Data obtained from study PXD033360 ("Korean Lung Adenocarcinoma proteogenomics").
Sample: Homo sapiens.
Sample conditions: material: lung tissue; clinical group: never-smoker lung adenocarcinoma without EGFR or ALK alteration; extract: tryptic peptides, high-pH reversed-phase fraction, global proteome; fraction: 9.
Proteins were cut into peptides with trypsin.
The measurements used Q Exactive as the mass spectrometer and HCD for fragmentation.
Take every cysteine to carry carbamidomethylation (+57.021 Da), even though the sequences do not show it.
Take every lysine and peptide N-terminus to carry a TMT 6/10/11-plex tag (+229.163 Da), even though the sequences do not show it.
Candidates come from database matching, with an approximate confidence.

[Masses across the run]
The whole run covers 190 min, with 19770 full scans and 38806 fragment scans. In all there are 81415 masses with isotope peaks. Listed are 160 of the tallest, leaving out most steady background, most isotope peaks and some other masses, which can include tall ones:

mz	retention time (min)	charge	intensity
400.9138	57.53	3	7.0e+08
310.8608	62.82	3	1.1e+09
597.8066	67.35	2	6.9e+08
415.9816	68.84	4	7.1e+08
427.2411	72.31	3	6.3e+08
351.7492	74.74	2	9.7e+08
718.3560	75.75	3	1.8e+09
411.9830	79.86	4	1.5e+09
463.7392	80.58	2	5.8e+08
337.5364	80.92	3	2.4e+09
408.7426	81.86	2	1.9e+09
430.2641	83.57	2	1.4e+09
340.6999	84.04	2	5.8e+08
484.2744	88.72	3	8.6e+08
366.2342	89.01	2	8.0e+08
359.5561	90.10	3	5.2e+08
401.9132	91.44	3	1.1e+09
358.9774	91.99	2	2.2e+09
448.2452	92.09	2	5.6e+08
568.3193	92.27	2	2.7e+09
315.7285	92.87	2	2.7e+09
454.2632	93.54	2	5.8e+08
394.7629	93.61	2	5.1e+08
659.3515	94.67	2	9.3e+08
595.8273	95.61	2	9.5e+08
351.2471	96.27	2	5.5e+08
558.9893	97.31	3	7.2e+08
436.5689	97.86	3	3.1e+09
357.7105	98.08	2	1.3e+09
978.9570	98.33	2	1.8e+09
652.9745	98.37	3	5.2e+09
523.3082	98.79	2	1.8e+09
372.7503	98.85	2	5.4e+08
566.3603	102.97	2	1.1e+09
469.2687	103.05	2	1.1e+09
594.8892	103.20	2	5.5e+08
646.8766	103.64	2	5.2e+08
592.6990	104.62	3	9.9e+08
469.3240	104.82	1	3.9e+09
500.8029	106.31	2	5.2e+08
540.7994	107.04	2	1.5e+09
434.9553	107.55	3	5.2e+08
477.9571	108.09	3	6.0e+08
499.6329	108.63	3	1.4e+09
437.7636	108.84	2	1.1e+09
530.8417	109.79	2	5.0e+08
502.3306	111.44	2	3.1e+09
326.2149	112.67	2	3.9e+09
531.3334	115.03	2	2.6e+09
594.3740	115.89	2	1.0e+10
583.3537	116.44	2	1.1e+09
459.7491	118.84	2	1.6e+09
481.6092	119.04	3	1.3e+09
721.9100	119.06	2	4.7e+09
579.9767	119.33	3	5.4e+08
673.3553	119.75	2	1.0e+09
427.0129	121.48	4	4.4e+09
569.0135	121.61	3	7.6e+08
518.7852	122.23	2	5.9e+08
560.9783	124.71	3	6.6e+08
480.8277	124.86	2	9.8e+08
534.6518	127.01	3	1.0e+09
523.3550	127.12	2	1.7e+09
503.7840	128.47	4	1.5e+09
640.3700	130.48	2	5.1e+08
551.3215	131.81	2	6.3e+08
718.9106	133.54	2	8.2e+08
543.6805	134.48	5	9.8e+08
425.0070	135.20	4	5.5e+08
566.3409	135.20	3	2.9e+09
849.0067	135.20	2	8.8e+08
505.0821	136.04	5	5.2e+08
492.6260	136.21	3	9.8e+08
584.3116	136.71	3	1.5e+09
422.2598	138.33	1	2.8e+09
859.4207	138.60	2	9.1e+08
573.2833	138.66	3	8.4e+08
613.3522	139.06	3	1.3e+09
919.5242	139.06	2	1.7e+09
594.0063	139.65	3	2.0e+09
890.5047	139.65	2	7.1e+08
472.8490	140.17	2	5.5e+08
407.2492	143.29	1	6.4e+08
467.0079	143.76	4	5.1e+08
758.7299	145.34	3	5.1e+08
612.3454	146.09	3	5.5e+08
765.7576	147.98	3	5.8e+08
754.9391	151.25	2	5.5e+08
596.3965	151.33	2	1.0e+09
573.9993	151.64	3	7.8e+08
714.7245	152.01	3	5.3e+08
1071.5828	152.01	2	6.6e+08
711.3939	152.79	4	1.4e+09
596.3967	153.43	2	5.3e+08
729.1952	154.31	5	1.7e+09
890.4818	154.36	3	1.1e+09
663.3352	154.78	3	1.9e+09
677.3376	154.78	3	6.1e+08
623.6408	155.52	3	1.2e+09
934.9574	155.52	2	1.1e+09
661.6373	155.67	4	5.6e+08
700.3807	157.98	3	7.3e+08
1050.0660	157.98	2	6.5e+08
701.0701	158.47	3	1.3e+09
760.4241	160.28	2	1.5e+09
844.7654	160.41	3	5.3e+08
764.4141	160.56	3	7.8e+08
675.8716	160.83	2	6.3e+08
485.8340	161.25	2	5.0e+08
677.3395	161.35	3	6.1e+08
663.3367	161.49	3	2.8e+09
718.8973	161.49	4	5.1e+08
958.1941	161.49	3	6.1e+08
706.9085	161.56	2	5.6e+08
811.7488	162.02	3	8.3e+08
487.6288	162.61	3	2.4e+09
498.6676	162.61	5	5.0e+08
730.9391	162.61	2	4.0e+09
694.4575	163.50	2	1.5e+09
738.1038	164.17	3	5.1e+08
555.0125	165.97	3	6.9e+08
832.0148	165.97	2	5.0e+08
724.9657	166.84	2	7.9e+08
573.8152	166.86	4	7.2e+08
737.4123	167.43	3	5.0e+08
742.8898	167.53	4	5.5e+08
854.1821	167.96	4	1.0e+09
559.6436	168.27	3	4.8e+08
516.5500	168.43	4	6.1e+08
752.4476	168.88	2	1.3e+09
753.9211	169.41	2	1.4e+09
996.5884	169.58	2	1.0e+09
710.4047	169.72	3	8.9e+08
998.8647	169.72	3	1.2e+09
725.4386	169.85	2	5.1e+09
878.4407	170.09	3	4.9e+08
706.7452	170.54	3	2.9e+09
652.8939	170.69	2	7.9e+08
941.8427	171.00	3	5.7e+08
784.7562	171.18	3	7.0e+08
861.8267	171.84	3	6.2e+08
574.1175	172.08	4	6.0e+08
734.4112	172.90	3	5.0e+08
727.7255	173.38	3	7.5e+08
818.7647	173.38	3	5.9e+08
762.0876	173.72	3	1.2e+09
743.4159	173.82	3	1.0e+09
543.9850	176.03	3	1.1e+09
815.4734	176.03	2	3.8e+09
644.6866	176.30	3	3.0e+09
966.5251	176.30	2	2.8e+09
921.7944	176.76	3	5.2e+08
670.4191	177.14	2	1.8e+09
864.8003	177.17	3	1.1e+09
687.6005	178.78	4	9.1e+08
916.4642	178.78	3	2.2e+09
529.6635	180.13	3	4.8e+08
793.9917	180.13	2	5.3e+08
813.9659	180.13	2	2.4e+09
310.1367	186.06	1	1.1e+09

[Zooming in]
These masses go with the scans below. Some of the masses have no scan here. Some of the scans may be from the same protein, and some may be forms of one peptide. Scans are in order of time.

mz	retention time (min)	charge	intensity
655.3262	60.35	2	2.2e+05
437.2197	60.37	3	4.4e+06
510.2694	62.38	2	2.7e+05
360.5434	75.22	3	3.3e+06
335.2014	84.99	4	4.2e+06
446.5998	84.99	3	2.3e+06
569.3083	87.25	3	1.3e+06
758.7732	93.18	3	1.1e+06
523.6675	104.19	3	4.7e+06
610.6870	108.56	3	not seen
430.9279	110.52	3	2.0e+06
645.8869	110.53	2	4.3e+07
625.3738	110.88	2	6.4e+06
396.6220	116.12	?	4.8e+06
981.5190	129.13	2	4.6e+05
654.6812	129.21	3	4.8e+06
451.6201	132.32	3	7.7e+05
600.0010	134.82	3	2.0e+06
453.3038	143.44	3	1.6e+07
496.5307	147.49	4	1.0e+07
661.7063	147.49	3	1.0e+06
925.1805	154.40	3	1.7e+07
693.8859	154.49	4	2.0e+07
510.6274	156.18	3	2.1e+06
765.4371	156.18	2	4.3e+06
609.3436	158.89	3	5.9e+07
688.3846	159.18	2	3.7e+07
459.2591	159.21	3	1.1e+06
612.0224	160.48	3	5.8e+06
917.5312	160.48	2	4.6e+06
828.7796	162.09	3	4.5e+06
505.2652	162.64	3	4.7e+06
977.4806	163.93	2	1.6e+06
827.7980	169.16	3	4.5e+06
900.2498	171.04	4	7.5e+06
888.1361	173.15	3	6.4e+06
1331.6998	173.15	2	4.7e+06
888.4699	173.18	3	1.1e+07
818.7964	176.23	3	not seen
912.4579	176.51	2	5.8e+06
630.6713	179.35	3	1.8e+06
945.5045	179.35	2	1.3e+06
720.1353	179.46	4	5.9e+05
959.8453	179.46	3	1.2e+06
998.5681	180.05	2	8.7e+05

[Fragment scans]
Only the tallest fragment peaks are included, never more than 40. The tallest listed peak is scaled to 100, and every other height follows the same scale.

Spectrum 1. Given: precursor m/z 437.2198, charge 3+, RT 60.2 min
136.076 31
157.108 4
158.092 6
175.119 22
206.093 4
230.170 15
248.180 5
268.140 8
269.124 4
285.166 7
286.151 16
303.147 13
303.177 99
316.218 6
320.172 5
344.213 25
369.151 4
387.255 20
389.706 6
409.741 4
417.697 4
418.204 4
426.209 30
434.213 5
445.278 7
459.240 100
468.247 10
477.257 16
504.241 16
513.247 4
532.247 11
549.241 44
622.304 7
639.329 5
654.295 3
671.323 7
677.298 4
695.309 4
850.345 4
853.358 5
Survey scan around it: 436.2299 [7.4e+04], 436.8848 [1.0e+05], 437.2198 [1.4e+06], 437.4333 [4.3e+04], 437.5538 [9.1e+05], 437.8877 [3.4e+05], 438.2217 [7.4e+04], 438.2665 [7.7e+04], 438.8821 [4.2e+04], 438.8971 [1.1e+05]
Peak assignments: [(136.076, "imm(Y)"), (157.108, "y1-H2O"), (158.092, "y1-NH3"), (175.119, "y1"), (230.170, "cleaved tag"), (285.166, "y2-H2O"), (286.151, "y2-NH3"), (303.177, "y2"), (316.218, "a1"), (320.172, "int(YR)"), (344.213, "b1"), (389.706, "b4^2+"), (417.697, "y6-NH3^2+"), (418.204, "y3"), (426.209, "y6^2+"), (434.213, "int(YRN)"), (459.240, "b2"), (504.241, "b6^2+"), (532.247, "y4"), (549.241, "int(DYRN)"), (622.304, "b3"), (671.323, "y5-NH3")]
Sequence: NDYRNDQR
Reliability: near certain
Source protein: TATA-binding protein-associated factor 2N (TAF15, Q92804)

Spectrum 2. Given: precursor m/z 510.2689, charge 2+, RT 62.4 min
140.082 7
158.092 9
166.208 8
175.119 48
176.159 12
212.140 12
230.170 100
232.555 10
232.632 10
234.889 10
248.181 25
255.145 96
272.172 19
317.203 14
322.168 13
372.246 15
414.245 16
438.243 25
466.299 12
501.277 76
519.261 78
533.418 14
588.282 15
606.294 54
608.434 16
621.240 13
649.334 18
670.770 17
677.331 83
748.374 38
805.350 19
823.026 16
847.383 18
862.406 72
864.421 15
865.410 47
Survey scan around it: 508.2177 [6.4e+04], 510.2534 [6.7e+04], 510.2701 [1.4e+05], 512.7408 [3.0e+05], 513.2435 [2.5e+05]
Peak assignments: [(158.092, "y1-NH3"), (175.119, "y1"), (230.170, "cleaved tag"), (255.145, "y2-NH3"), (272.172, "y2"), (317.203, "b1"), (414.245, "y4"), (501.277, "y5"), (519.261, "b3"), (588.282, "b4-H2O"), (606.294, "b4"), (649.334, "a5"), (677.331, "b5"), (748.374, "b6")]
Sequence: SSDSAAPR
Reliability: near certain
Source protein: 5-taurinomethyluridine-[tRNA] synthase subunit MTO1, mitochondrial (MTO1, Q9Y2Z2)

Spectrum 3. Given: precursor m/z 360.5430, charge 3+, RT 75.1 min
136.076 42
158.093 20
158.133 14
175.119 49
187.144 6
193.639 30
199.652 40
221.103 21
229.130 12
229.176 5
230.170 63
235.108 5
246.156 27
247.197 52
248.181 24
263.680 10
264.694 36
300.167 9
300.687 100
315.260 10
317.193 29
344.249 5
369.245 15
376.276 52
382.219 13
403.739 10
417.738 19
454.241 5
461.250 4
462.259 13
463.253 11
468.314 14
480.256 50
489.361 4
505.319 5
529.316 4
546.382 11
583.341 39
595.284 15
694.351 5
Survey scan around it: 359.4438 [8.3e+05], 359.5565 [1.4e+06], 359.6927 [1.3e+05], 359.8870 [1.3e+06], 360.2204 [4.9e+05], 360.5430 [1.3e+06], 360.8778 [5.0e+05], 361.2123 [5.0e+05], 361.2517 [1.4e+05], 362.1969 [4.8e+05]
Peak assignments: [(136.076, "imm(Y)"), (158.093, "y1-NH3"), (175.119, "y1"), (193.639, "b1^2+"), (229.130, "y2-NH3"), (230.170, "cleaved tag"), (235.108, "int(YA)"), (246.156, "y2"), (300.167, "y3-NH3"), (300.687, "b3^2+"), (317.193, "y3"), (382.219, "b4^2+"), (417.738, "b5^2+"), (468.314, "b2-NH3"), (480.256, "y4"), (583.341, "b3-NH3"), (595.284, "y5"), (694.351, "y6")]
Sequence: RVDYAAR
Reliability: near certain
Source protein: DNA-directed RNA polymerase I subunit RPA1 (POLR1A, O95602)

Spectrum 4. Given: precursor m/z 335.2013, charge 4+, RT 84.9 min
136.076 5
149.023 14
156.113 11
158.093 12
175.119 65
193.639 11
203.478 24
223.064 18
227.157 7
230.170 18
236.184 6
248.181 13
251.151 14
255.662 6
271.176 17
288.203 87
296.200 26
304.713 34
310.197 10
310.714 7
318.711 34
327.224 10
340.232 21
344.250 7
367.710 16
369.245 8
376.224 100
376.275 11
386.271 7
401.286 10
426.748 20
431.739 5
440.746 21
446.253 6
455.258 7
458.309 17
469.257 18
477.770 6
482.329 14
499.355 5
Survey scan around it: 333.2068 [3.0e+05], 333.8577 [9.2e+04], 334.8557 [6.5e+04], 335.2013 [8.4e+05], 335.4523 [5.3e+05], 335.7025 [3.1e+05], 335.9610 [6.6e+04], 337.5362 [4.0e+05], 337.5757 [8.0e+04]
Peak assignments: [(158.093, "y1-NH3"), (175.119, "y1"), (193.639, "b1^2+"), (230.170, "cleaved tag"), (251.151, "b4^3+"), (271.176, "y2-NH3"), (288.203, "y2"), (310.197, "b3-NH3^2+"), (318.711, "b3^2+"), (367.710, "b4-NH3^2+"), (376.224, "b4^2+"), (386.271, "b1"), (401.286, "y3"), (431.739, "b5-H2O^2+"), (440.746, "b5^2+"), (458.309, "y4"), (469.257, "b6^2+"), (482.329, "b2-NH3"), (499.355, "b2")]
Sequence: RLHDEGIIR
Reliability: near certain
Source protein: Alpha-N-acetylgalactosaminide alpha-2,6-sialyltransferase 1 (ST6GALNAC1, Q9NSC7)

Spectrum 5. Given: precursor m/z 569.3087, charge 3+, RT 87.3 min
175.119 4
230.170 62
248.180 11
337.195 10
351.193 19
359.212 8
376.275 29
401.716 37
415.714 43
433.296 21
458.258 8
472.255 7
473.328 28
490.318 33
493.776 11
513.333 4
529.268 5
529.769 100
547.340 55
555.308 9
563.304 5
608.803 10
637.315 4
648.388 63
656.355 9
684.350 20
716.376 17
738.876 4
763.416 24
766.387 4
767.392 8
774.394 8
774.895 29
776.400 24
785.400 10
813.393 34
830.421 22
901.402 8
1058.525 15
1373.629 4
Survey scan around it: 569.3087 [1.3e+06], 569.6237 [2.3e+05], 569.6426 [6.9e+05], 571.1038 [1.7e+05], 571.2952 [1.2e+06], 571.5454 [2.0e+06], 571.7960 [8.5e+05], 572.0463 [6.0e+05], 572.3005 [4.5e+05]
Peak assignments: [(230.170, "cleaved tag"), (351.193, "b4^2+"), (359.212, "b1"), (376.275, "y1"), (415.714, "b5^2+"), (433.296, "y2"), (472.255, "b6^2+"), (490.318, "y3"), (529.769, "b7^2+"), (547.340, "y4"), (555.308, "b3-NH3"), (563.304, "p-H2O^3+"), (608.803, "b9^2+"), (637.315, "b10^2+"), (648.388, "y5"), (684.350, "b4-NH3"), (763.416, "y6"), (813.393, "b5-NH3"), (830.421, "b5"), (1058.525, "b7")]
Sequence: ERGEEIDTGGGK
Reliability: near certain
Source protein: Regulator of nonsense transcripts 3A (UPF3A, Q9H1J1)

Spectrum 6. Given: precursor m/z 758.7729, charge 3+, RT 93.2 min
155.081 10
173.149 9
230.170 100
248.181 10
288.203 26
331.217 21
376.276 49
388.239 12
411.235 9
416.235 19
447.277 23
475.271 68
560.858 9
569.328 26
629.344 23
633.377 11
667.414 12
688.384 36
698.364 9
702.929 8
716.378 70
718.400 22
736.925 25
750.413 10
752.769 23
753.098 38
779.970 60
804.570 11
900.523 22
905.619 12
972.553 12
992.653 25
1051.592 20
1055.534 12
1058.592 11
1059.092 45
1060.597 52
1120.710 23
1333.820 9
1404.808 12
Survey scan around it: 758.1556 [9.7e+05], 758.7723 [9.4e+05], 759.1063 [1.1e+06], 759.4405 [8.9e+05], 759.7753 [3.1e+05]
Peak assignments: [(155.081, "int(PG)"), (230.170, "cleaved tag"), (331.217, "b1"), (376.276, "y1"), (388.239, "b2"), (447.277, "a3"), (475.271, "b3"), (560.858, "y6^2+"), (629.344, "b5"), (667.414, "y9^2+"), (688.384, "a6"), (698.364, "b6-H2O"), (702.929, "y10^2+"), (716.378, "b6"), (752.769, "p-H2O^3+"), (753.098, "p-NH3^3+"), (779.970, "y12^2+"), (804.570, "y3"), (900.523, "y15^2+"), (905.619, "y4"), (972.553, "y17^2+"), (992.653, "y5"), (1055.534, "b11"), (1120.710, "y6"), (1333.820, "y9")]
Sequence: TGSPGSPGAGGVQSTAKK
Reliability: near certain
Source protein: Cytoplasmic dynein 1 light intermediate chain 2 (DYNC1LI2, O43237)

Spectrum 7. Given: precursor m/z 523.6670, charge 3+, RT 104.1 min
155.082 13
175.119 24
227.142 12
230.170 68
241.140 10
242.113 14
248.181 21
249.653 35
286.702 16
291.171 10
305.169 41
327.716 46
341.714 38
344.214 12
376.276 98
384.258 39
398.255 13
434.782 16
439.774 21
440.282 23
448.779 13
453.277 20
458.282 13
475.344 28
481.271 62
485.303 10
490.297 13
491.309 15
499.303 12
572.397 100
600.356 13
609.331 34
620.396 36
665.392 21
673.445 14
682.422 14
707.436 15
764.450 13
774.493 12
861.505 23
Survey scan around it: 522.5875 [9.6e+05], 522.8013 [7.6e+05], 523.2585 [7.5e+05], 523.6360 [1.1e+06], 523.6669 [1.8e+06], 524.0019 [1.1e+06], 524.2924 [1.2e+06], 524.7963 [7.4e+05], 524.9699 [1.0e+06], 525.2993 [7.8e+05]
Peak assignments: [(230.170, "cleaved tag"), (286.702, "y3^2+"), (341.714, "b4^2+"), (376.276, "y1"), (398.255, "b5^2+"), (439.774, "b6-H2O^2+"), (440.282, "b2-NH3"), (448.779, "b6^2+"), (475.344, "y2"), (490.297, "b7-H2O^2+"), (499.303, "b7^2+"), (572.397, "y3"), (665.392, "b4-NH3"), (673.445, "y4"), (682.422, "b4"), (774.493, "y5")]
Sequence: RAPQITTPVK
Reliability: near certain
Source protein: Reticulon-1 (RTN1, Q16799)

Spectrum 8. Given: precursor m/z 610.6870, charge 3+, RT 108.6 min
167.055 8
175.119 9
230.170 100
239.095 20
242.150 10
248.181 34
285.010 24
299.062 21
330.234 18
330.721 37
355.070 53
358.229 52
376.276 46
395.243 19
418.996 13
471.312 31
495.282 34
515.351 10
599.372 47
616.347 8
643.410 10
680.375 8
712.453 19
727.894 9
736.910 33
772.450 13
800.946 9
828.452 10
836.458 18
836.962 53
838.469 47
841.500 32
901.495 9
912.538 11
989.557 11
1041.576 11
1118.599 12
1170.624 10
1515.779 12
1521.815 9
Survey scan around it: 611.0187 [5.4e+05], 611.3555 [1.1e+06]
Peak assignments: [(230.170, "cleaved tag"), (242.150, "int(LQ)"), (330.234, "a1"), (330.721, "y3^2+"), (358.229, "b1"), (376.276, "y1"), (395.243, "y4^2+"), (471.312, "b2"), (495.282, "y6^2+"), (515.351, "y2-NH3"), (599.372, "b3"), (616.347, "y8^2+"), (643.410, "y3-NH3"), (680.375, "y9^2+"), (712.453, "b4"), (727.894, "b10^2+"), (736.910, "y10^2+"), (772.450, "y4-NH3"), (841.500, "b5"), (901.495, "y5-NH3"), (912.538, "b6"), (989.557, "y6"), (1041.576, "b7"), (1118.599, "y7"), (1170.624, "b8")]
Sequence: QLQLEAEEQRK
Reliability: near certain
Source protein: Leucine-rich repeat-containing protein 47 (LRRC47, Q8N1G4)

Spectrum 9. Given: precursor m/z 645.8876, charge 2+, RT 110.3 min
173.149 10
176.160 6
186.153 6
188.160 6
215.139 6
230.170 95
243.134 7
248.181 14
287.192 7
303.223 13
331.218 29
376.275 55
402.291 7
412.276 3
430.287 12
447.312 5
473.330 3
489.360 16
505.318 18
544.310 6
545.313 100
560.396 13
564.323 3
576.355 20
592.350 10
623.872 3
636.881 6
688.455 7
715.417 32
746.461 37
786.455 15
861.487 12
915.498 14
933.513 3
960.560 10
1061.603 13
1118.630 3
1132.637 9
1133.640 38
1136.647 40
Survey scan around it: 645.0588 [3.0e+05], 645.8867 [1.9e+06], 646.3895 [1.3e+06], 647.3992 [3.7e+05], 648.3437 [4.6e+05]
Peak assignments: [(230.170, "cleaved tag"), (303.223, "a1"), (331.218, "b1"), (376.275, "y1"), (402.291, "a2"), (412.276, "b2-H2O"), (430.287, "b2"), (505.318, "y2"), (545.313, "b3"), (576.355, "y3"), (636.881, "p-H2O^2+"), (715.417, "b5"), (746.461, "y5"), (786.455, "b6"), (861.487, "y6"), (915.498, "b7"), (960.560, "y7")]
Sequence: TVDVAAEK
Reliability: near certain
Source protein: SAP domain-containing ribonucleoprotein (SARNP, P82979)

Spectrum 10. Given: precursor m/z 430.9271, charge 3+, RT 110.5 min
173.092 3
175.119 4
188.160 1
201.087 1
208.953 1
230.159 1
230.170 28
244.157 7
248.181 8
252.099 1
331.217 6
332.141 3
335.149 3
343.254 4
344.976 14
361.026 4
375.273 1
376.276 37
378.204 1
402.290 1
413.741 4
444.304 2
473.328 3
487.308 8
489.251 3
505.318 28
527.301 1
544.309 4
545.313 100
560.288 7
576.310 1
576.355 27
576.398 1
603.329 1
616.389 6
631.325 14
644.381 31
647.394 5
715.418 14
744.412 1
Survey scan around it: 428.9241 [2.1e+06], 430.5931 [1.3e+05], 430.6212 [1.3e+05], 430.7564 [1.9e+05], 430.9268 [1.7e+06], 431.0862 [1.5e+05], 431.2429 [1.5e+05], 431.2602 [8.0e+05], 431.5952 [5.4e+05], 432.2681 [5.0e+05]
Same neutral mass as scan 9, in a different charge state and at about the same time. Shared peaks include that scan's b1, b3, b5, y1, y2 and y3.
Peak assignments: [(173.092, "int(AE-CO)"), (201.087, "int(AE)"), (230.170, "cleaved tag"), (244.157, "y2-H2O^2+"), (331.217, "b1"), (376.276, "y1"), (402.290, "a2"), (487.308, "y2-H2O"), (505.318, "y2"), (527.301, "b3-H2O"), (545.313, "b3"), (576.355, "y3"), (616.389, "a4"), (644.381, "b4"), (647.394, "y4"), (715.418, "b5")]
Sequence: TVDVAAEK
Reliability: near certain
Source protein: SAP domain-containing ribonucleoprotein (SARNP, P82979)

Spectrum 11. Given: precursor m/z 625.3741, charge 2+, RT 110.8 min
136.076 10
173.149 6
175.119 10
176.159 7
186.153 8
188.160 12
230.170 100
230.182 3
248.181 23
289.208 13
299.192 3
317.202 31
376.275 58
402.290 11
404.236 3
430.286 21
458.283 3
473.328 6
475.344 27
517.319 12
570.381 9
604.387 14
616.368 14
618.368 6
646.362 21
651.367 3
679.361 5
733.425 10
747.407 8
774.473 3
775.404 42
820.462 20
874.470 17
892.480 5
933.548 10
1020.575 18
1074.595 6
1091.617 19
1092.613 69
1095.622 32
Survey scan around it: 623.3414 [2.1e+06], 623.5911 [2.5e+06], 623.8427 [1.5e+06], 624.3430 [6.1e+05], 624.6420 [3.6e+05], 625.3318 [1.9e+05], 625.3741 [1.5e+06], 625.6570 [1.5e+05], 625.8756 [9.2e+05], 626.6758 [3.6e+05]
Peak assignments: [(230.170, "cleaved tag"), (289.208, "a1"), (317.202, "b1"), (376.275, "y1"), (402.290, "a2"), (430.286, "b2"), (475.344, "y2"), (517.319, "b3"), (604.387, "y3"), (616.368, "p-H2O^2+"), (618.368, "a4"), (646.362, "b4"), (733.425, "y4"), (747.407, "a5"), (775.404, "b5"), (820.462, "y5"), (874.470, "b6"), (933.548, "y6")]
Sequence: SLSEEVK
Reliability: near certain
Source protein: Methylmalonyl-CoA epimerase, mitochondrial (MCEE, Q96PE7)

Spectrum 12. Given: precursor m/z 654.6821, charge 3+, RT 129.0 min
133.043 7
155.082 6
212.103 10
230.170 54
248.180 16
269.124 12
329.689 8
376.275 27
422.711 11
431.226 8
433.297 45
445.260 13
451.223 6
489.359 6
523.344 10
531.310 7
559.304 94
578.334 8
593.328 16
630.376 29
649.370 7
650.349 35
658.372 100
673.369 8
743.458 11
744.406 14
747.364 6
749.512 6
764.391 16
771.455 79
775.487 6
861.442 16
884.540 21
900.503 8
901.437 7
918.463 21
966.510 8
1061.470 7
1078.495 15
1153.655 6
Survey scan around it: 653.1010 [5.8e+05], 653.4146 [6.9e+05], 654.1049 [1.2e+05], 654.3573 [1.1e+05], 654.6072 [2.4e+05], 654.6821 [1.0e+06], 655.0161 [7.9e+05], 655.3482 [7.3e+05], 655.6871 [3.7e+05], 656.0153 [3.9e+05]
Peak assignments: [(133.043, "imm(C(cam))"), (155.082, "int(GP)"), (212.103, "int(PN)"), (230.170, "cleaved tag"), (269.124, "int(GPN)"), (376.275, "y1"), (422.711, "y6-NH3^2+"), (431.226, "y6^2+"), (433.297, "y2"), (445.260, "b3"), (451.223, "y7-NH3^2+"), (531.310, "a4"), (559.304, "b4"), (593.328, "y3"), (630.376, "a5"), (650.349, "y4"), (658.372, "b5"), (743.458, "a6"), (747.364, "y5-NH3"), (764.391, "y5"), (771.455, "b6"), (861.442, "y6"), (884.540, "b7"), (901.437, "y7-NH3"), (918.463, "y7"), (1061.470, "y8-NH3"), (1078.495, "y8")]
Sequence: SGANVLICGPNGCGK
Reliability: near certain
Source protein: ATP-binding cassette sub-family D member 3 (ABCD3, P28288)

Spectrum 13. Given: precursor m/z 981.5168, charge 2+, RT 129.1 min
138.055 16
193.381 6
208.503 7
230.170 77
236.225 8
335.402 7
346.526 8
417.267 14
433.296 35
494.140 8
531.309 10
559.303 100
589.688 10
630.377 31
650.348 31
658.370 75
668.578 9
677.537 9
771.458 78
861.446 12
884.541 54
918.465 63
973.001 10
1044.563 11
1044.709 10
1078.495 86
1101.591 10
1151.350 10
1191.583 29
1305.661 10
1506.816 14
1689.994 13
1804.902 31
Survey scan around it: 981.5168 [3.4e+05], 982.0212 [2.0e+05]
Same neutral mass as scan 12, in a different charge state and at about the same time. The peaks in common include scan 12's b5, b6, b7, y2, y4, y6, y7 and y8.
Peak assignments: [(230.170, "cleaved tag"), (417.267, "a3"), (433.296, "y2"), (531.309, "a4"), (559.303, "b4"), (630.377, "a5"), (650.348, "y4"), (658.370, "b5"), (771.458, "b6"), (861.446, "y6"), (884.541, "b7"), (918.465, "y7"), (973.001, "p-NH3^2+"), (1044.563, "b8"), (1078.495, "y8"), (1101.591, "b9"), (1191.583, "y9")]
Sequence: SGANVLICGPNGCGK
Reliability: near certain
Source protein: ATP-binding cassette sub-family D member 3 (ABCD3, P28288)

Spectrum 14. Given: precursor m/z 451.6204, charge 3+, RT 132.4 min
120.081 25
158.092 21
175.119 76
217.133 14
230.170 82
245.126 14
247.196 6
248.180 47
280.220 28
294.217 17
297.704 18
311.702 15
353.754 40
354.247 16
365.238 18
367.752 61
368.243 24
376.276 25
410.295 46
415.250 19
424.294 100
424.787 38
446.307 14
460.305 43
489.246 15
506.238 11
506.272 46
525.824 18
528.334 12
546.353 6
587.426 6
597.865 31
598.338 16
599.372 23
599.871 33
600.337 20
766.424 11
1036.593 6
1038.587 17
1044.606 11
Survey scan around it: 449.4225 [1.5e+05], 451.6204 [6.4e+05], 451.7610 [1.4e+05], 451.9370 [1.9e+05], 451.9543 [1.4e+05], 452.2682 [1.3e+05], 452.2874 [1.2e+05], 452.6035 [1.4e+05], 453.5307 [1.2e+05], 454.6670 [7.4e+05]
Peak assignments: [(120.081, "imm(F)"), (158.092, "y1-NH3"), (175.119, "y1"), (230.170, "cleaved tag"), (245.126, "y2-NH3"), (294.217, "b1^2+"), (367.752, "b2^2+"), (424.294, "b3^2+"), (489.246, "y4-NH3"), (506.272, "y4"), (546.353, "b5^2+"), (587.426, "b1"), (766.424, "y6")]
Sequence: KFIPFSR
Reliability: near certain
Source protein: Granzyme K (GZMK, P49863)

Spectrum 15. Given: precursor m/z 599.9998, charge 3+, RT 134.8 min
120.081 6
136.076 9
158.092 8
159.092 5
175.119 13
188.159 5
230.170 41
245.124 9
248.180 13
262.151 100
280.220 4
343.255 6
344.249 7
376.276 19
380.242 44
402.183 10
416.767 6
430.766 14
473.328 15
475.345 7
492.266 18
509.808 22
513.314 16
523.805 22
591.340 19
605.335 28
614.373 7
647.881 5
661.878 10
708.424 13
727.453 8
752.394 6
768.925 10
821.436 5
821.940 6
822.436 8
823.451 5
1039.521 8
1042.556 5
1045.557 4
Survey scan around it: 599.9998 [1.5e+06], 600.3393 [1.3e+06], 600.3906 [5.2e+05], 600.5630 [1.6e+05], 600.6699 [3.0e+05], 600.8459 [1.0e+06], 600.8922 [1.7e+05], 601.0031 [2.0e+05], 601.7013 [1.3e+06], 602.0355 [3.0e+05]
Peak assignments: [(136.076, "imm(Y)"), (158.092, "y1-NH3"), (159.092, "imm(W)"), (175.119, "y1"), (230.170, "cleaved tag"), (245.124, "y2-NH3"), (262.151, "y2"), (380.242, "b3^2+"), (430.766, "b4^2+"), (523.805, "b5^2+"), (605.335, "b6^2+"), (661.878, "b7^2+"), (752.394, "y6"), (768.925, "b9^2+"), (1039.521, "y8")]
Sequence: KGDTWYLVDSR
Reliability: near certain
Source protein: Ubiquitin carboxyl-terminal hydrolase 15 (USP15, Q9Y4E8)

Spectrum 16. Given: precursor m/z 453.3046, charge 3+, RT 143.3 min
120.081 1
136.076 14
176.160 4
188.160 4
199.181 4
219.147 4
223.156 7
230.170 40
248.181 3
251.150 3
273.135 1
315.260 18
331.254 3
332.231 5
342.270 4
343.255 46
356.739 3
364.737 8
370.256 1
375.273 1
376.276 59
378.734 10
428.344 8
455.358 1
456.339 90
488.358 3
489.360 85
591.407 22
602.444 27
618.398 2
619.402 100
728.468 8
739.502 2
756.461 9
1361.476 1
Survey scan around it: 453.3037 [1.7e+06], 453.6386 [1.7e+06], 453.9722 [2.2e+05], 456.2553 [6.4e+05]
Peak assignments: [(136.076, "imm(Y)"), (223.156, "int(HI-CO)"), (230.170, "cleaved tag"), (251.150, "int(HI)"), (315.260, "a1"), (343.255, "b1"), (370.256, "y4^2+"), (376.276, "y1"), (378.734, "b4^2+"), (428.344, "a2"), (456.339, "b2"), (489.360, "y2"), (591.407, "a3"), (602.444, "y3"), (619.402, "b3"), (728.468, "a4"), (739.502, "y4"), (756.461, "b4")]
Sequence: ILYHIIK
Reliability: near certain
Source protein: Cadherin-17 (CDH17, Q12864)

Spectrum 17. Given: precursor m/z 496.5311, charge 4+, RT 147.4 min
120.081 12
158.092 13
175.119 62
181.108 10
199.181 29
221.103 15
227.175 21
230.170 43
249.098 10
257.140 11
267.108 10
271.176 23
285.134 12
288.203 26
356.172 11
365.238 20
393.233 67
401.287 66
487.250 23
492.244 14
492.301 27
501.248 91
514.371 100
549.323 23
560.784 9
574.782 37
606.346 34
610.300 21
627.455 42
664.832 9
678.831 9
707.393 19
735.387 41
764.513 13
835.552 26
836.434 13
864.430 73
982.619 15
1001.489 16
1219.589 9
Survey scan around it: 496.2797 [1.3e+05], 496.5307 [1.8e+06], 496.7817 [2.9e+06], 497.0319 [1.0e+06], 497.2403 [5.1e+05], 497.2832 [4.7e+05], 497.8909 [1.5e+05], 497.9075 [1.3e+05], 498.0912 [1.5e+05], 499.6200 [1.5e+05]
Peak assignments: [(120.081, "imm(F)"), (158.092, "y1-NH3"), (175.119, "y1"), (199.181, "int(LL-CO)"), (227.175, "int(LL)"), (230.170, "cleaved tag"), (249.098, "int(EH-H2O)"), (257.140, "int(HF-CO)"), (267.108, "int(EH)"), (271.176, "y2-NH3"), (285.134, "int(HF)"), (288.203, "y2"), (356.172, "int(HFA)"), (365.238, "a1"), (393.233, "b1"), (401.287, "y3"), (492.244, "b7-H2O^2+"), (492.301, "b2"), (501.248, "b7^2+"), (514.371, "y4"), (549.323, "b3"), (574.782, "b8^2+"), (606.346, "b4"), (610.300, "b9^2+"), (627.455, "y5"), (678.831, "b10^2+"), (707.393, "a5"), (735.387, "b5"), (764.513, "y6"), (835.552, "y7"), (836.434, "a6"), (864.430, "b6"), (982.619, "y8"), (1001.489, "b7"), (1219.589, "b9")]
Sequence: YVGGQ(+0.98)EHFAHLLILR
Reliability: near certain
Source protein: Alpha-1-acid glycoprotein 1 (ORM1, P02763)

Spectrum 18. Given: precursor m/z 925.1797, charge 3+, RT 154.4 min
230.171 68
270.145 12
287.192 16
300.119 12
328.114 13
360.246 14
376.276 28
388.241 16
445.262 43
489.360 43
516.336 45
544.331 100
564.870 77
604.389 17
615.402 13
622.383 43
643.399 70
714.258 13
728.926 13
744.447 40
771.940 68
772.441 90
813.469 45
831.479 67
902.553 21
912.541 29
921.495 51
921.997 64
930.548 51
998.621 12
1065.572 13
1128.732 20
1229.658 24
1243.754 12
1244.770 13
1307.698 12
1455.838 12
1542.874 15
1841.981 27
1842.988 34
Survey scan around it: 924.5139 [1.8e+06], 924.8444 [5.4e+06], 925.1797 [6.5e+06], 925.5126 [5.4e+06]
Peak assignments: [(230.171, "cleaved tag"), (287.192, "b1"), (300.119, "int(PSD)"), (328.114, "int(PDD)"), (360.246, "a2"), (376.276, "y1"), (388.241, "b2"), (445.262, "b3"), (489.360, "y2"), (516.336, "a4"), (544.331, "b4"), (564.870, "y8^2+"), (604.389, "y3"), (615.402, "a5"), (622.383, "y9^2+"), (643.399, "b5"), (744.447, "b6"), (771.940, "y12^2+"), (772.441, "y12^2+ iso1"), (813.469, "b7-H2O"), (831.479, "b7"), (902.553, "a8"), (912.541, "b8-H2O"), (921.495, "y15^2+"), (921.997, "y15^2+ iso1"), (930.548, "b8"), (998.621, "y7-NH3"), (1128.732, "y8"), (1229.658, "b11"), (1243.754, "y9"), (1455.838, "y11"), (1542.874, "y12"), (1841.981, "y15"), (1842.988, "y15 iso1")]
Sequence: GTGVVTSVPSDSPDDIAALRDLK with an M+2 precursor
Reliability: near certain
Source protein: Leucine--tRNA ligase, cytoplasmic (LARS1, Q9P2J5)

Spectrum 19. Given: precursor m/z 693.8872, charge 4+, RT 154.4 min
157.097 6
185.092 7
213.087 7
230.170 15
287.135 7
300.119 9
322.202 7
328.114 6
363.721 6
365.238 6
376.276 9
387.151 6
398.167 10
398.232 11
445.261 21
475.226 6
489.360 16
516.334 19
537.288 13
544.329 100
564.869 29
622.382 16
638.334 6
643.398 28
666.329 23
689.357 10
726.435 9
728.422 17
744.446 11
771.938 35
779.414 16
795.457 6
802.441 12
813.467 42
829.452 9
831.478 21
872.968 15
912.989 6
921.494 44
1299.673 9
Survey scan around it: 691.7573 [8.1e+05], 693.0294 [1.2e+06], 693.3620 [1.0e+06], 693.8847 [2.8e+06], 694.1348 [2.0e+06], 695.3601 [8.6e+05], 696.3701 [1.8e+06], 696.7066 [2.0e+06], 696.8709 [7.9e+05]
Peak assignments: [(157.097, "int(GV)"), (185.092, "int(PS)"), (213.087, "int(PD)"), (230.170, "cleaved tag"), (300.119, "int(PSD)"), (328.114, "int(PDD)"), (376.276, "y1"), (387.151, "int(PSDS)"), (445.261, "b3"), (489.360, "y2"), (516.334, "a4"), (544.329, "b4"), (564.869, "y8^2+"), (622.382, "y9^2+"), (643.398, "b5"), (726.435, "b6-H2O"), (728.422, "y11^2+"), (744.446, "b6"), (771.938, "y12^2+"), (813.467, "b7-H2O"), (829.452, "y13^2+"), (831.478, "b7"), (872.968, "y14^2+"), (912.989, "y15-NH3^2+"), (921.494, "y15^2+")]
Sequence: GTGVVTSVPSDSPDDIAALRDLK with an M+1 precursor
Reliability: near certain
Source protein: Leucine--tRNA ligase, cytoplasmic (LARS1, Q9P2J5)

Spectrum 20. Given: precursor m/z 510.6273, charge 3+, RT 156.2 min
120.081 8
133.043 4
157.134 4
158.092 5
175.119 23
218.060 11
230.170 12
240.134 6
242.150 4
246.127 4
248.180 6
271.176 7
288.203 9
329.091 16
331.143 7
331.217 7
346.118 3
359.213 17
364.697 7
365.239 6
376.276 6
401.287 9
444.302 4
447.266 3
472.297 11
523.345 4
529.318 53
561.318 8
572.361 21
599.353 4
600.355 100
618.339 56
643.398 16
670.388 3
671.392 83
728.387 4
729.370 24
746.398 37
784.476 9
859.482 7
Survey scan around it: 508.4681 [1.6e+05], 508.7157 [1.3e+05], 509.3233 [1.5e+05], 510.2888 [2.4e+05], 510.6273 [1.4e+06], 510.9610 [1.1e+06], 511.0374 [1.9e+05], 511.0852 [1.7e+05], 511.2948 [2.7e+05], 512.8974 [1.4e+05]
Peak assignments: [(133.043, "imm(C(cam))"), (158.092, "y1-NH3"), (175.119, "y1"), (218.060, "int(GC)"), (230.170, "cleaved tag"), (242.150, "int(LQ)"), (271.176, "y2-NH3"), (288.203, "y2"), (331.143, "int(GCL)"), (331.217, "a1"), (346.118, "int(QGC)"), (359.213, "b1"), (401.287, "y3"), (444.302, "a2"), (472.297, "b2"), (529.318, "b3"), (561.318, "y4"), (572.361, "a4"), (600.355, "b4"), (618.339, "y5"), (643.398, "a5"), (671.392, "b5"), (729.370, "y6-NH3"), (746.398, "y6"), (784.476, "b6"), (859.482, "y7")]
Sequence: ELGAALQGCLLR
Reliability: near certain
Source protein: Non-receptor tyrosine-protein kinase TYK2 (TYK2, P29597)

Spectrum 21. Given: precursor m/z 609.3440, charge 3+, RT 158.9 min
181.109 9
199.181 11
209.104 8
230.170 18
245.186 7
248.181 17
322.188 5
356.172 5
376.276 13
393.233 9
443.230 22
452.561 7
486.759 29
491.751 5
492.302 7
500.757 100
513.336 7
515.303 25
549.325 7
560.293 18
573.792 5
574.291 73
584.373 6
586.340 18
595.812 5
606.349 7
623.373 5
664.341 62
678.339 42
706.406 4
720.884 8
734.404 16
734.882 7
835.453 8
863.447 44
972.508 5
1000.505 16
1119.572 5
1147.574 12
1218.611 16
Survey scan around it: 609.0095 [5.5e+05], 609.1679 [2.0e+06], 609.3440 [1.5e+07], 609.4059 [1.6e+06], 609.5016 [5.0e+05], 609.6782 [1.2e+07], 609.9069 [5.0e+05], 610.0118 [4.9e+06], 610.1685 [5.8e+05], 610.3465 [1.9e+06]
Against scan 17, this peptide measures about 157.09 Da lighter. Recurring here: scan 17's b1, b2, b3 and b4.
Peak assignments: [(181.109, "int(AH-CO)"), (209.104, "int(AH)"), (230.170, "cleaved tag"), (245.186, "y2"), (322.188, "int(AHL)"), (356.172, "int(HFA)"), (393.233, "b1"), (491.751, "b7-H2O^2+"), (492.302, "b2"), (500.757, "b7^2+"), (549.325, "b3"), (574.291, "b8^2+"), (606.349, "b4"), (678.339, "b10^2+"), (706.406, "a5"), (734.404, "b5"), (734.882, "b11^2+"), (835.453, "a6"), (863.447, "b6"), (972.508, "a7"), (1000.505, "b7"), (1119.572, "a8"), (1147.574, "b8"), (1218.611, "b9")]
Sequence: YVGGQEHFAHLLIL
Reliability: near certain
Source protein: Alpha-1-acid glycoprotein 1 (ORM1, P02763)

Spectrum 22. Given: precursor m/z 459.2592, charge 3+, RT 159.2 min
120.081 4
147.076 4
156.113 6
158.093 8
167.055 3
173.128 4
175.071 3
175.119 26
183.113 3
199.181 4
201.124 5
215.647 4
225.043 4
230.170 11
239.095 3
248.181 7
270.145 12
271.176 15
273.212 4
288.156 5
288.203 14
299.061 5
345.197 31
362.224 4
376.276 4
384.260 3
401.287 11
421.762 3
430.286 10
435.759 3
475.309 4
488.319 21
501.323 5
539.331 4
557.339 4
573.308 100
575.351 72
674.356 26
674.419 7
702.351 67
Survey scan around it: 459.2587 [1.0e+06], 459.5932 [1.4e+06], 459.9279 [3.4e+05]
Peak assignments: [(147.076, "int(SS-CO)"), (158.093, "y1-NH3"), (173.128, "int(SL-CO)"), (175.071, "int(SS)"), (175.119, "y1"), (183.113, "int(SL-H2O)"), (201.124, "int(SL)"), (230.170, "cleaved tag"), (270.145, "int(SSL-H2O)"), (271.176, "y2-NH3"), (288.156, "int(SSL)"), (288.203, "y2"), (345.197, "b1"), (384.260, "y3-NH3"), (401.287, "y3"), (430.286, "a2"), (488.319, "y4"), (557.339, "y5-H2O"), (573.308, "b3"), (575.351, "y5"), (674.356, "a4"), (674.419, "y6"), (702.351, "b4")]
Sequence: DIDEVSSLLR
Reliability: near certain
Source protein: T-complex protein 1 subunit theta (CCT8, P50990)

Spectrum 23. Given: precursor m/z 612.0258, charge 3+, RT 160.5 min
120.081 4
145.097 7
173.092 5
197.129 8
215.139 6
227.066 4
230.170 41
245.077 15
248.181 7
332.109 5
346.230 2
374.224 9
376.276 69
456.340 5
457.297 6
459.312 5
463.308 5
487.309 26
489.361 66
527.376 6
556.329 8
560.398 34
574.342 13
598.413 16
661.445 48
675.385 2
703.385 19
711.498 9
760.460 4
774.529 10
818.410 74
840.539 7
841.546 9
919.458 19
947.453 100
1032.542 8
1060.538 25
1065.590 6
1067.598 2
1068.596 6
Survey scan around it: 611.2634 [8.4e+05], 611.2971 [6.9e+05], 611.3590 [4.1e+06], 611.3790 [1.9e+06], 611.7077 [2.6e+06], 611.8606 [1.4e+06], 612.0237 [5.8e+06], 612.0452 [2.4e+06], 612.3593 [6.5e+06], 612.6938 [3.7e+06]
Peak assignments: [(145.097, "int(TA-CO)"), (173.092, "int(TA)"), (197.129, "int(IT-H2O)"), (215.139, "int(IT)"), (227.066, "int(ED-H2O)"), (230.170, "cleaved tag"), (245.077, "int(ED)"), (332.109, "int(SED)"), (346.230, "a2"), (374.224, "b2"), (376.276, "y1"), (459.312, "a3"), (487.309, "b3"), (489.361, "y2"), (556.329, "b4-H2O"), (560.398, "y3"), (574.342, "b4"), (661.445, "y4"), (675.385, "a5"), (703.385, "b5"), (774.529, "y5"), (818.410, "b6"), (919.458, "a7"), (947.453, "b7"), (1032.542, "a8"), (1060.538, "b8")]
Sequence: GSISEDELITAIK
Reliability: near certain
Source protein: Reticulon-1 (RTN1, Q16799)

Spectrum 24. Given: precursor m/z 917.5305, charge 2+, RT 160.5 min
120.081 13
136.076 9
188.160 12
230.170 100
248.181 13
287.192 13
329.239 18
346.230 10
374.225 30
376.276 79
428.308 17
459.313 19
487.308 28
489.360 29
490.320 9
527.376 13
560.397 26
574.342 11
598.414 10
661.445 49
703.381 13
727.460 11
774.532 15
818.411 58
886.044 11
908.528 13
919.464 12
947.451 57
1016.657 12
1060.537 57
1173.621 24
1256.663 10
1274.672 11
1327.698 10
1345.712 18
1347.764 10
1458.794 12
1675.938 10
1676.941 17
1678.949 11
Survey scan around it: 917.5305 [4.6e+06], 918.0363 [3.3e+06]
The same neutral mass as scan 23, at another charge and at about the same time. Recurring here: scan 23's b6, b7, b8, y1, y2, y3, y4 and y5.
Peak assignments: [(230.170, "cleaved tag"), (287.192, "b1"), (346.230, "a2"), (374.225, "b2"), (376.276, "y1"), (459.313, "a3"), (487.308, "b3"), (489.360, "y2"), (560.397, "y3"), (574.342, "b4"), (661.445, "y4"), (703.381, "b5"), (774.532, "y5"), (818.411, "b6"), (908.528, "p-H2O^2+"), (919.464, "a7"), (947.451, "b7"), (1016.657, "y7"), (1060.537, "b8"), (1173.621, "b9"), (1256.663, "b10-H2O"), (1274.672, "b10"), (1327.698, "b11-H2O"), (1345.712, "b11"), (1347.764, "y10"), (1458.794, "b12")]
Sequence: GSISEDELITAIK
Reliability: near certain
Source protein: Reticulon-1 (RTN1, Q16799)

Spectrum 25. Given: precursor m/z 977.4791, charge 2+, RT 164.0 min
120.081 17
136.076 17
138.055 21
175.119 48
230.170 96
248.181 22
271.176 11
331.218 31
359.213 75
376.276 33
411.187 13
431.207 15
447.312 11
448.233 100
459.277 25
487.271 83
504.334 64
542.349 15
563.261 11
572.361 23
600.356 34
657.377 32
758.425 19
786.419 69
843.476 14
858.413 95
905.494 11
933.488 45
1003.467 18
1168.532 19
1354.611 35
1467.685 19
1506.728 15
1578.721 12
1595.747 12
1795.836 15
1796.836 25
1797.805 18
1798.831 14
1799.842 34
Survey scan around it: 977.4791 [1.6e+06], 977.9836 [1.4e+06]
Peak assignments: [(120.081, "imm(F)"), (136.076, "imm(Y)"), (175.119, "y1"), (230.170, "cleaved tag"), (271.176, "y2-NH3"), (331.218, "a1"), (359.213, "b1"), (411.187, "int(E(-18.01)ALD)"), (431.207, "y3-NH3"), (448.233, "y3"), (459.277, "a2"), (487.271, "b2"), (563.261, "y4"), (572.361, "a3"), (600.356, "b3"), (657.377, "b4"), (758.425, "a5"), (786.419, "b5"), (858.413, "y7"), (905.494, "a6"), (933.488, "b6"), (1003.467, "y8-H2O"), (1354.611, "y11"), (1467.685, "y12"), (1506.728, "b11"), (1578.721, "y13-NH3"), (1595.747, "y13")]
Sequence: EQLGEFYE(-18.01)ALDCLR
Reliability: likely
Source protein: Alpha-1-acid glycoprotein 1 (ORM1, P02763), if the peptide is right

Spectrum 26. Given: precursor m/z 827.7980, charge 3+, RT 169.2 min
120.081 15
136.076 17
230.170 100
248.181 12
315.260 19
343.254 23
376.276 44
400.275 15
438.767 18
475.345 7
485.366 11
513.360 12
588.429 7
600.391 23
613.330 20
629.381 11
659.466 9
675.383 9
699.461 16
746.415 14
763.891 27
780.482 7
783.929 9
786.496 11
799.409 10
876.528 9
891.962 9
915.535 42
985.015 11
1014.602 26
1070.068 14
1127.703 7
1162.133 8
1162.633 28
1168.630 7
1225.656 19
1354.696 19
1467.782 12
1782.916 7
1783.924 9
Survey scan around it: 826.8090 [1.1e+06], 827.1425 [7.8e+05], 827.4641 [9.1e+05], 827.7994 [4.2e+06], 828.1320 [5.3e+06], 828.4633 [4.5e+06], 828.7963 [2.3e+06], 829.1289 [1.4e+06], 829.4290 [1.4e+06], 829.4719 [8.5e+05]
Peak assignments: [(136.076, "imm(Y)"), (230.170, "cleaved tag"), (315.260, "a1"), (343.254, "b1"), (376.276, "y1"), (400.275, "b2"), (438.767, "y5^2+"), (485.366, "a3"), (513.360, "b3"), (600.391, "b4"), (613.330, "y8^2+"), (675.383, "y3-NH3"), (699.461, "b5"), (746.415, "y4-NH3"), (783.929, "y11^2+"), (786.496, "b6"), (876.528, "y5"), (891.962, "y13^2+"), (915.535, "b7"), (985.015, "y15^2+"), (1014.602, "b8"), (1070.068, "y17^2+"), (1168.630, "y7"), (1225.656, "y8"), (1354.696, "y9"), (1467.782, "y10"), (1782.916, "y13"), (1783.924, "y13 iso1")]
Sequence: IGLSVSEVIEGYEIACRK
Reliability: near certain
Source protein: T-complex protein 1 subunit theta (CCT8, P50990)

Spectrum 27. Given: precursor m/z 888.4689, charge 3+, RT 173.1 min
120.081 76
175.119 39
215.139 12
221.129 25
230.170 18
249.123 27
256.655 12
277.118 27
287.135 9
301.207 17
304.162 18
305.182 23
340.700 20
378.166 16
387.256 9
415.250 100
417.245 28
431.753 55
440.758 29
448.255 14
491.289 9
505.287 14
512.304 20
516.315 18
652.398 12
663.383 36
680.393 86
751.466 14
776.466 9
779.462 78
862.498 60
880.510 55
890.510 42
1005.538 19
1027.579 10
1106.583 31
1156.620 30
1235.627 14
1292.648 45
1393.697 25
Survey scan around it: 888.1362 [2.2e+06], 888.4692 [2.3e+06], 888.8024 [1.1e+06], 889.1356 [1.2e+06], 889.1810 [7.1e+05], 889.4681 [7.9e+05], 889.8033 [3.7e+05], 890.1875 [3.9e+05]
Peak assignments: [(120.081, "imm(F)"), (175.119, "y1"), (215.139, "int(LT)"), (221.129, "int(TF-CO)"), (230.170, "cleaved tag"), (249.123, "int(TF)"), (277.118, "int(FE)"), (287.135, "y2-NH3"), (301.207, "b1"), (304.162, "y2"), (378.166, "int(TFE)"), (387.256, "a2"), (415.250, "b2"), (417.245, "y3"), (512.304, "b3"), (516.315, "y4"), (652.398, "a5"), (663.383, "y5"), (680.393, "b5"), (751.466, "a6"), (776.466, "y6"), (779.462, "b6"), (862.498, "b7-H2O"), (880.510, "b7"), (890.510, "y7"), (1005.538, "y8"), (1027.579, "b8"), (1106.583, "y9"), (1156.620, "b9"), (1235.627, "y10"), (1292.648, "y11"), (1393.697, "y12")]
Sequence: ANPPAVTFELTGETDNIFVIER with an M+1 precursor
Reliability: near certain
Source protein: Cadherin-17 (CDH17, Q12864)

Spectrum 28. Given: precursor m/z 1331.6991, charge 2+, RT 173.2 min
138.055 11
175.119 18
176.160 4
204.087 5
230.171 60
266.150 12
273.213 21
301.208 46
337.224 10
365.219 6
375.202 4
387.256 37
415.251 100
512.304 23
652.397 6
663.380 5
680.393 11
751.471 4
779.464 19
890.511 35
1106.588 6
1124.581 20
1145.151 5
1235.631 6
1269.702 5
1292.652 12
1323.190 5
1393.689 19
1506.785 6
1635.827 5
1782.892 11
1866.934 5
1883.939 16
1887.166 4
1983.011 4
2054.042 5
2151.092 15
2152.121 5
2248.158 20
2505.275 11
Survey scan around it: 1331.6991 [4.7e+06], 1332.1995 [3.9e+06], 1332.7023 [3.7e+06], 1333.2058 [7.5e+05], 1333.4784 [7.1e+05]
Peak assignments: [(175.119, "y1"), (230.171, "cleaved tag"), (266.150, "int(PPA)"), (273.213, "a1"), (301.208, "b1"), (365.219, "int(PPAV)"), (375.202, "int(NIF)"), (387.256, "a2"), (415.251, "b2"), (512.304, "b3"), (652.397, "a5"), (663.380, "y5"), (680.393, "b5"), (751.471, "a6"), (779.464, "b6"), (890.511, "y7"), (1106.588, "y9"), (1124.581, "y20^2+"), (1235.631, "y10"), (1269.702, "b10"), (1292.652, "y11"), (1323.190, "p-NH3^2+"), (1393.689, "y12"), (1506.785, "y13"), (1635.827, "y14"), (1782.892, "y15"), (1883.939, "y16"), (1983.011, "y17"), (2054.042, "y18"), (2151.092, "y19"), (2248.158, "y20")]
Sequence: ANPPAVTFELTGETDNIFVIER
Reliability: near certain
Source protein: Cadherin-17 (CDH17, Q12864)

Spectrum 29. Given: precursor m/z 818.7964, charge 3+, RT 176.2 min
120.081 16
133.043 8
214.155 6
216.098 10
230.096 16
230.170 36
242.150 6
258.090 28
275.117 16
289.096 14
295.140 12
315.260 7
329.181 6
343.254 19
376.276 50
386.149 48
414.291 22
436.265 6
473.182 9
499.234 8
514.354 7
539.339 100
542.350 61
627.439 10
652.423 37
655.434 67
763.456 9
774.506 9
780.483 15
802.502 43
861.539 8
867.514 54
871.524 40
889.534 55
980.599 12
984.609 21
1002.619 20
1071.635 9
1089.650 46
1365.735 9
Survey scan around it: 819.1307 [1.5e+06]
Peak assignments: [(120.081, "imm(F)"), (133.043, "imm(C(cam))"), (214.155, "int(QL-CO)"), (216.098, "int(SQ)"), (230.096, "int(PC-CO)"), (230.170, "cleaved tag"), (242.150, "int(QL)"), (258.090, "int(PC)"), (289.096, "int(CQ)"), (315.260, "a1"), (329.181, "int(QIS)"), (343.254, "b1"), (376.276, "y1"), (386.149, "int(PCQ)"), (414.291, "b2"), (473.182, "int(SPCQ)"), (499.234, "int(PCQI)"), (514.354, "a3"), (539.339, "y2"), (542.350, "b3"), (627.439, "a4"), (652.423, "y3"), (655.434, "b4"), (763.456, "y4-NH3"), (774.506, "a5"), (780.483, "y4"), (802.502, "b5"), (861.539, "a6"), (867.514, "y5"), (871.524, "b6-H2O"), (889.534, "b6"), (980.599, "y6"), (984.609, "b7-H2O"), (1002.619, "b7"), (1071.635, "b8-H2O"), (1089.650, "b8"), (1365.735, "y9")]
Sequence: IAQLFSISPCQISQIYK
Reliability: near certain
Source protein: Alpha-globin transcription factor CP2 (TFCP2, Q12800)

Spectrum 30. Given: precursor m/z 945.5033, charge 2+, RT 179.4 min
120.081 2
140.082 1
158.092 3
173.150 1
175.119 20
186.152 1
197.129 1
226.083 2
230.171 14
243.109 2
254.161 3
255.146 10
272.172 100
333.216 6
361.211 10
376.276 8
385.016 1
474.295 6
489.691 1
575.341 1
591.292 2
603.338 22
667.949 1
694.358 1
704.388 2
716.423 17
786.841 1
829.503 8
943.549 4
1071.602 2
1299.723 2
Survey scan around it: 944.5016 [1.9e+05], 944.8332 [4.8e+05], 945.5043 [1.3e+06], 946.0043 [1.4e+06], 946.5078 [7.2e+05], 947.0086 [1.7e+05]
Peak assignments: [(120.081, "imm(F)"), (158.092, "y1-NH3"), (175.119, "y1"), (230.171, "cleaved tag"), (243.109, "int(NQ)"), (254.161, "y2-H2O"), (255.146, "y2-NH3"), (272.172, "y2"), (333.216, "a1"), (361.211, "b1"), (474.295, "b2"), (575.341, "a3"), (591.292, "y5"), (603.338, "b3"), (716.423, "b4"), (829.503, "b5"), (943.549, "b6"), (1071.602, "b7"), (1299.723, "b9")]
Sequence: MLELINQLDGFDPR
Reliability: near certain
Source protein: 26S proteasome regulatory subunit 7 (PSMC2, P35998)

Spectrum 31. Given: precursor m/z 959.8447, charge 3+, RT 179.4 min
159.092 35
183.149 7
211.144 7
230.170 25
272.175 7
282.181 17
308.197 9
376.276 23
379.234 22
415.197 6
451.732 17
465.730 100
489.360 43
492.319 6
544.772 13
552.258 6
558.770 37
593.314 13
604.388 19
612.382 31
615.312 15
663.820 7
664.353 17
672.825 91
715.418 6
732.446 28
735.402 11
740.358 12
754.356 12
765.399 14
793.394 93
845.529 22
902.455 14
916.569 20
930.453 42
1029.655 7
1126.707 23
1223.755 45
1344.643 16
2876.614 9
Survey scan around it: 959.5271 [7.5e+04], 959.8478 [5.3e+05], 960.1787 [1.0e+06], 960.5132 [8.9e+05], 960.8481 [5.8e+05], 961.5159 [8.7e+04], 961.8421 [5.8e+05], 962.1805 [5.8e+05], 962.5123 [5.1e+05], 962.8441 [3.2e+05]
Peak assignments: [(159.092, "imm(W)"), (183.149, "int(PL-CO)"), (211.144, "int(PL)"), (230.170, "cleaved tag"), (282.181, "int(PLA)"), (308.197, "int(PPL)"), (376.276, "y1"), (379.234, "int(PPLA)"), (415.197, "int(WLD)"), (465.730, "b6^2+"), (489.360, "y2"), (492.319, "int(PPLAI)"), (552.258, "int(HWLD)"), (558.770, "b7^2+"), (593.314, "b3"), (604.388, "y3"), (612.382, "y9^2+"), (615.312, "b8^2+"), (663.820, "b9-H2O^2+"), (664.353, "b4"), (672.825, "b9^2+"), (715.418, "y4-NH3"), (732.446, "y4"), (754.356, "b10^2+"), (765.399, "a5"), (793.394, "b5"), (845.529, "y5"), (902.455, "a6"), (916.569, "y6"), (930.453, "b6"), (1029.655, "y7"), (1126.707, "y8"), (1223.755, "y9"), (1344.643, "b9")]
Sequence: FSEAEHWLDYFPPLAIQDLK
Reliability: near certain
Source protein: Leucine--tRNA ligase, cytoplasmic (LARS1, Q9P2J5)

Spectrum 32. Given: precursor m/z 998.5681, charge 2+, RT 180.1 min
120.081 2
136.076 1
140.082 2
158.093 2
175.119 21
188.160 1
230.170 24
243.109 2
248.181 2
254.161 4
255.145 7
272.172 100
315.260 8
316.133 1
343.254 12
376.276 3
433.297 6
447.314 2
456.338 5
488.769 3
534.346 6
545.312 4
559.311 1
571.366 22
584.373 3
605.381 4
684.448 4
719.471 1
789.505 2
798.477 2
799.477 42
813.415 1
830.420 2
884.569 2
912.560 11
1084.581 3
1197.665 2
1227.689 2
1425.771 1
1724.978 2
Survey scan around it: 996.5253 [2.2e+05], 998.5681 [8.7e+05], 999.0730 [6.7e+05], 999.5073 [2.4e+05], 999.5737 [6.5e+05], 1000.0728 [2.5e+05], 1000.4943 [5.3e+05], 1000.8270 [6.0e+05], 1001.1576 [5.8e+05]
Peak assignments: [(158.093, "y1-NH3"), (175.119, "y1"), (230.170, "cleaved tag"), (254.161, "y2-H2O"), (255.145, "y2-NH3"), (272.172, "y2"), (315.260, "a1"), (316.133, "int(PMS)"), (343.254, "b1"), (456.338, "b2"), (571.366, "b3"), (684.448, "b4"), (799.477, "b5"), (884.569, "a6"), (912.560, "b6"), (1084.581, "y10"), (1197.665, "y11"), (1227.689, "b9"), (1425.771, "y13"), (1724.978, "b14")]
Sequence: ILDIDIPMSVGIIDPR
Reliability: near certain
Source protein: Alpha-globin transcription factor CP2 (TFCP2, Q12800)

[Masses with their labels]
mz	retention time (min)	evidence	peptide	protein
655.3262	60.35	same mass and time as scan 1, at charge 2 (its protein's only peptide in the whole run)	NDYRNDQR	TAF15 (rests on one peptide)
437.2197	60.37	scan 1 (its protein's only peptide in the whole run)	NDYRNDQR	TAF15 (rests on one peptide)
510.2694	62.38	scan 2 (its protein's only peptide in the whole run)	SSDSAAPR	MTO1 (rests on one peptide)
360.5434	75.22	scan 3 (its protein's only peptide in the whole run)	RVDYAAR	POLR1A (rests on one peptide)
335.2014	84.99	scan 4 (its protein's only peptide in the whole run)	RLHDEGIIR	ST6GALNAC1 (rests on one peptide)
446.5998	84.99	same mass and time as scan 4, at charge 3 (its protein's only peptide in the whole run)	RLHDEGIIR	ST6GALNAC1 (rests on one peptide)
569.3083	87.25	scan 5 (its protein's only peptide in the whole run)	ERGEEIDTGGGK	UPF3A (rests on one peptide)
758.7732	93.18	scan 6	TGSPGSPGAGGVQSTAKK	DYNC1LI2
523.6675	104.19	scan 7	RAPQITTPVK	RTN1
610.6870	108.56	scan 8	QLQLEAEEQRK	LRRC47
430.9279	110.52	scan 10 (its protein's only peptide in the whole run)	TVDVAAEK	SARNP (rests on one peptide)
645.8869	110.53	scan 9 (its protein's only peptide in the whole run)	TVDVAAEK	SARNP (rests on one peptide)
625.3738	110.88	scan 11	SLSEEVK	MCEE
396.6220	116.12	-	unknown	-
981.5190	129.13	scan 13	SGANVLICGPNGCGK	ABCD3
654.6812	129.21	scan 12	SGANVLICGPNGCGK	ABCD3
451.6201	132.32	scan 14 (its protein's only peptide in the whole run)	KFIPFSR	GZMK (rests on one peptide)
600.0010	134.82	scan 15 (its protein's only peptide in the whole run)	KGDTWYLVDSR	USP15 (rests on one peptide)
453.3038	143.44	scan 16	ILYHIIK	CDH17
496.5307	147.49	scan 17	YVGGQ(+0.98)EHFAHLLILR	ORM1
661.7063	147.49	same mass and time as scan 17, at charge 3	YVGGQ(+0.98)EHFAHLLILR	ORM1
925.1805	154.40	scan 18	GTGVVTSVPSDSPDDIAALRDLK with an M+2 precursor	LARS1
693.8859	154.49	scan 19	GTGVVTSVPSDSPDDIAALRDLK with an M+1 precursor	LARS1
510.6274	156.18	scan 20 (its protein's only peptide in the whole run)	ELGAALQGCLLR	TYK2 (rests on one peptide)
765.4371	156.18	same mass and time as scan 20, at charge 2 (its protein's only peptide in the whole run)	ELGAALQGCLLR	TYK2 (rests on one peptide)
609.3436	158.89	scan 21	YVGGQEHFAHLLIL	ORM1
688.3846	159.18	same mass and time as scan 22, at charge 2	DIDEVSSLLR	CCT8
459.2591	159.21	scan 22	DIDEVSSLLR	CCT8
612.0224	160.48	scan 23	GSISEDELITAIK	RTN1
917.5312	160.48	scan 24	GSISEDELITAIK	RTN1
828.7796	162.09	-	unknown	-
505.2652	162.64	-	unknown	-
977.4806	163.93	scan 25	EQLGEFYE(-18.01)ALDCLR (uncertain)	ORM1, if the peptide is right
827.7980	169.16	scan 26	IGLSVSEVIEGYEIACRK	CCT8
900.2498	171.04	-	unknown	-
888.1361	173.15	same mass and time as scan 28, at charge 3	ANPPAVTFELTGETDNIFVIER	CDH17
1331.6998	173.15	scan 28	ANPPAVTFELTGETDNIFVIER	CDH17
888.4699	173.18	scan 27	ANPPAVTFELTGETDNIFVIER with an M+1 precursor	CDH17
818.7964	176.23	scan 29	IAQLFSISPCQISQIYK	TFCP2
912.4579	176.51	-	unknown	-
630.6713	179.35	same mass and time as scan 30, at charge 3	MLELINQLDGFDPR	PSMC2
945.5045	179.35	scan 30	MLELINQLDGFDPR	PSMC2
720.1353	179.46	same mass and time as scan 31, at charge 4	FSEAEHWLDYFPPLAIQDLK	LARS1
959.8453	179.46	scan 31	FSEAEHWLDYFPPLAIQDLK	LARS1
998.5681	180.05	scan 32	ILDIDIPMSVGIIDPR	TFCP2

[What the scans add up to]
- Scans 7, 23 and 24: 2 peptides of Reticulon-1 (RTN1, Q16799). These scans cover residues 273-282 and 349-361 of its 776 residues.
- Scans 16, 27 and 28: 2 peptides of Cadherin-17 (CDH17, Q12864). These scans cover residues 53-74 and 487-493 of its 832 residues.
- Scans 17 and 21: 2 peptides of Alpha-1-acid glycoprotein 1 (ORM1, P02763). These scans cover residues 109-123 of its 201 residues. Scan 25 may belong here too.
- Scans 18, 19 and 31: 2 peptides of Leucine--tRNA ligase, cytoplasmic (LARS1, Q9P2J5). These scans cover residues 174-193 and 385-407 of its 1176 residues.
- Scans 22 and 26: 2 peptides of T-complex protein 1 subunit theta (CCT8, P50990). These scans cover residues 121-138 and 156-165 of its 548 residues.
- Scans 29 and 32: 2 peptides of Alpha-globin transcription factor CP2 (TFCP2, Q12800). These scans cover residues 149-164 and 444-460 of its 502 residues.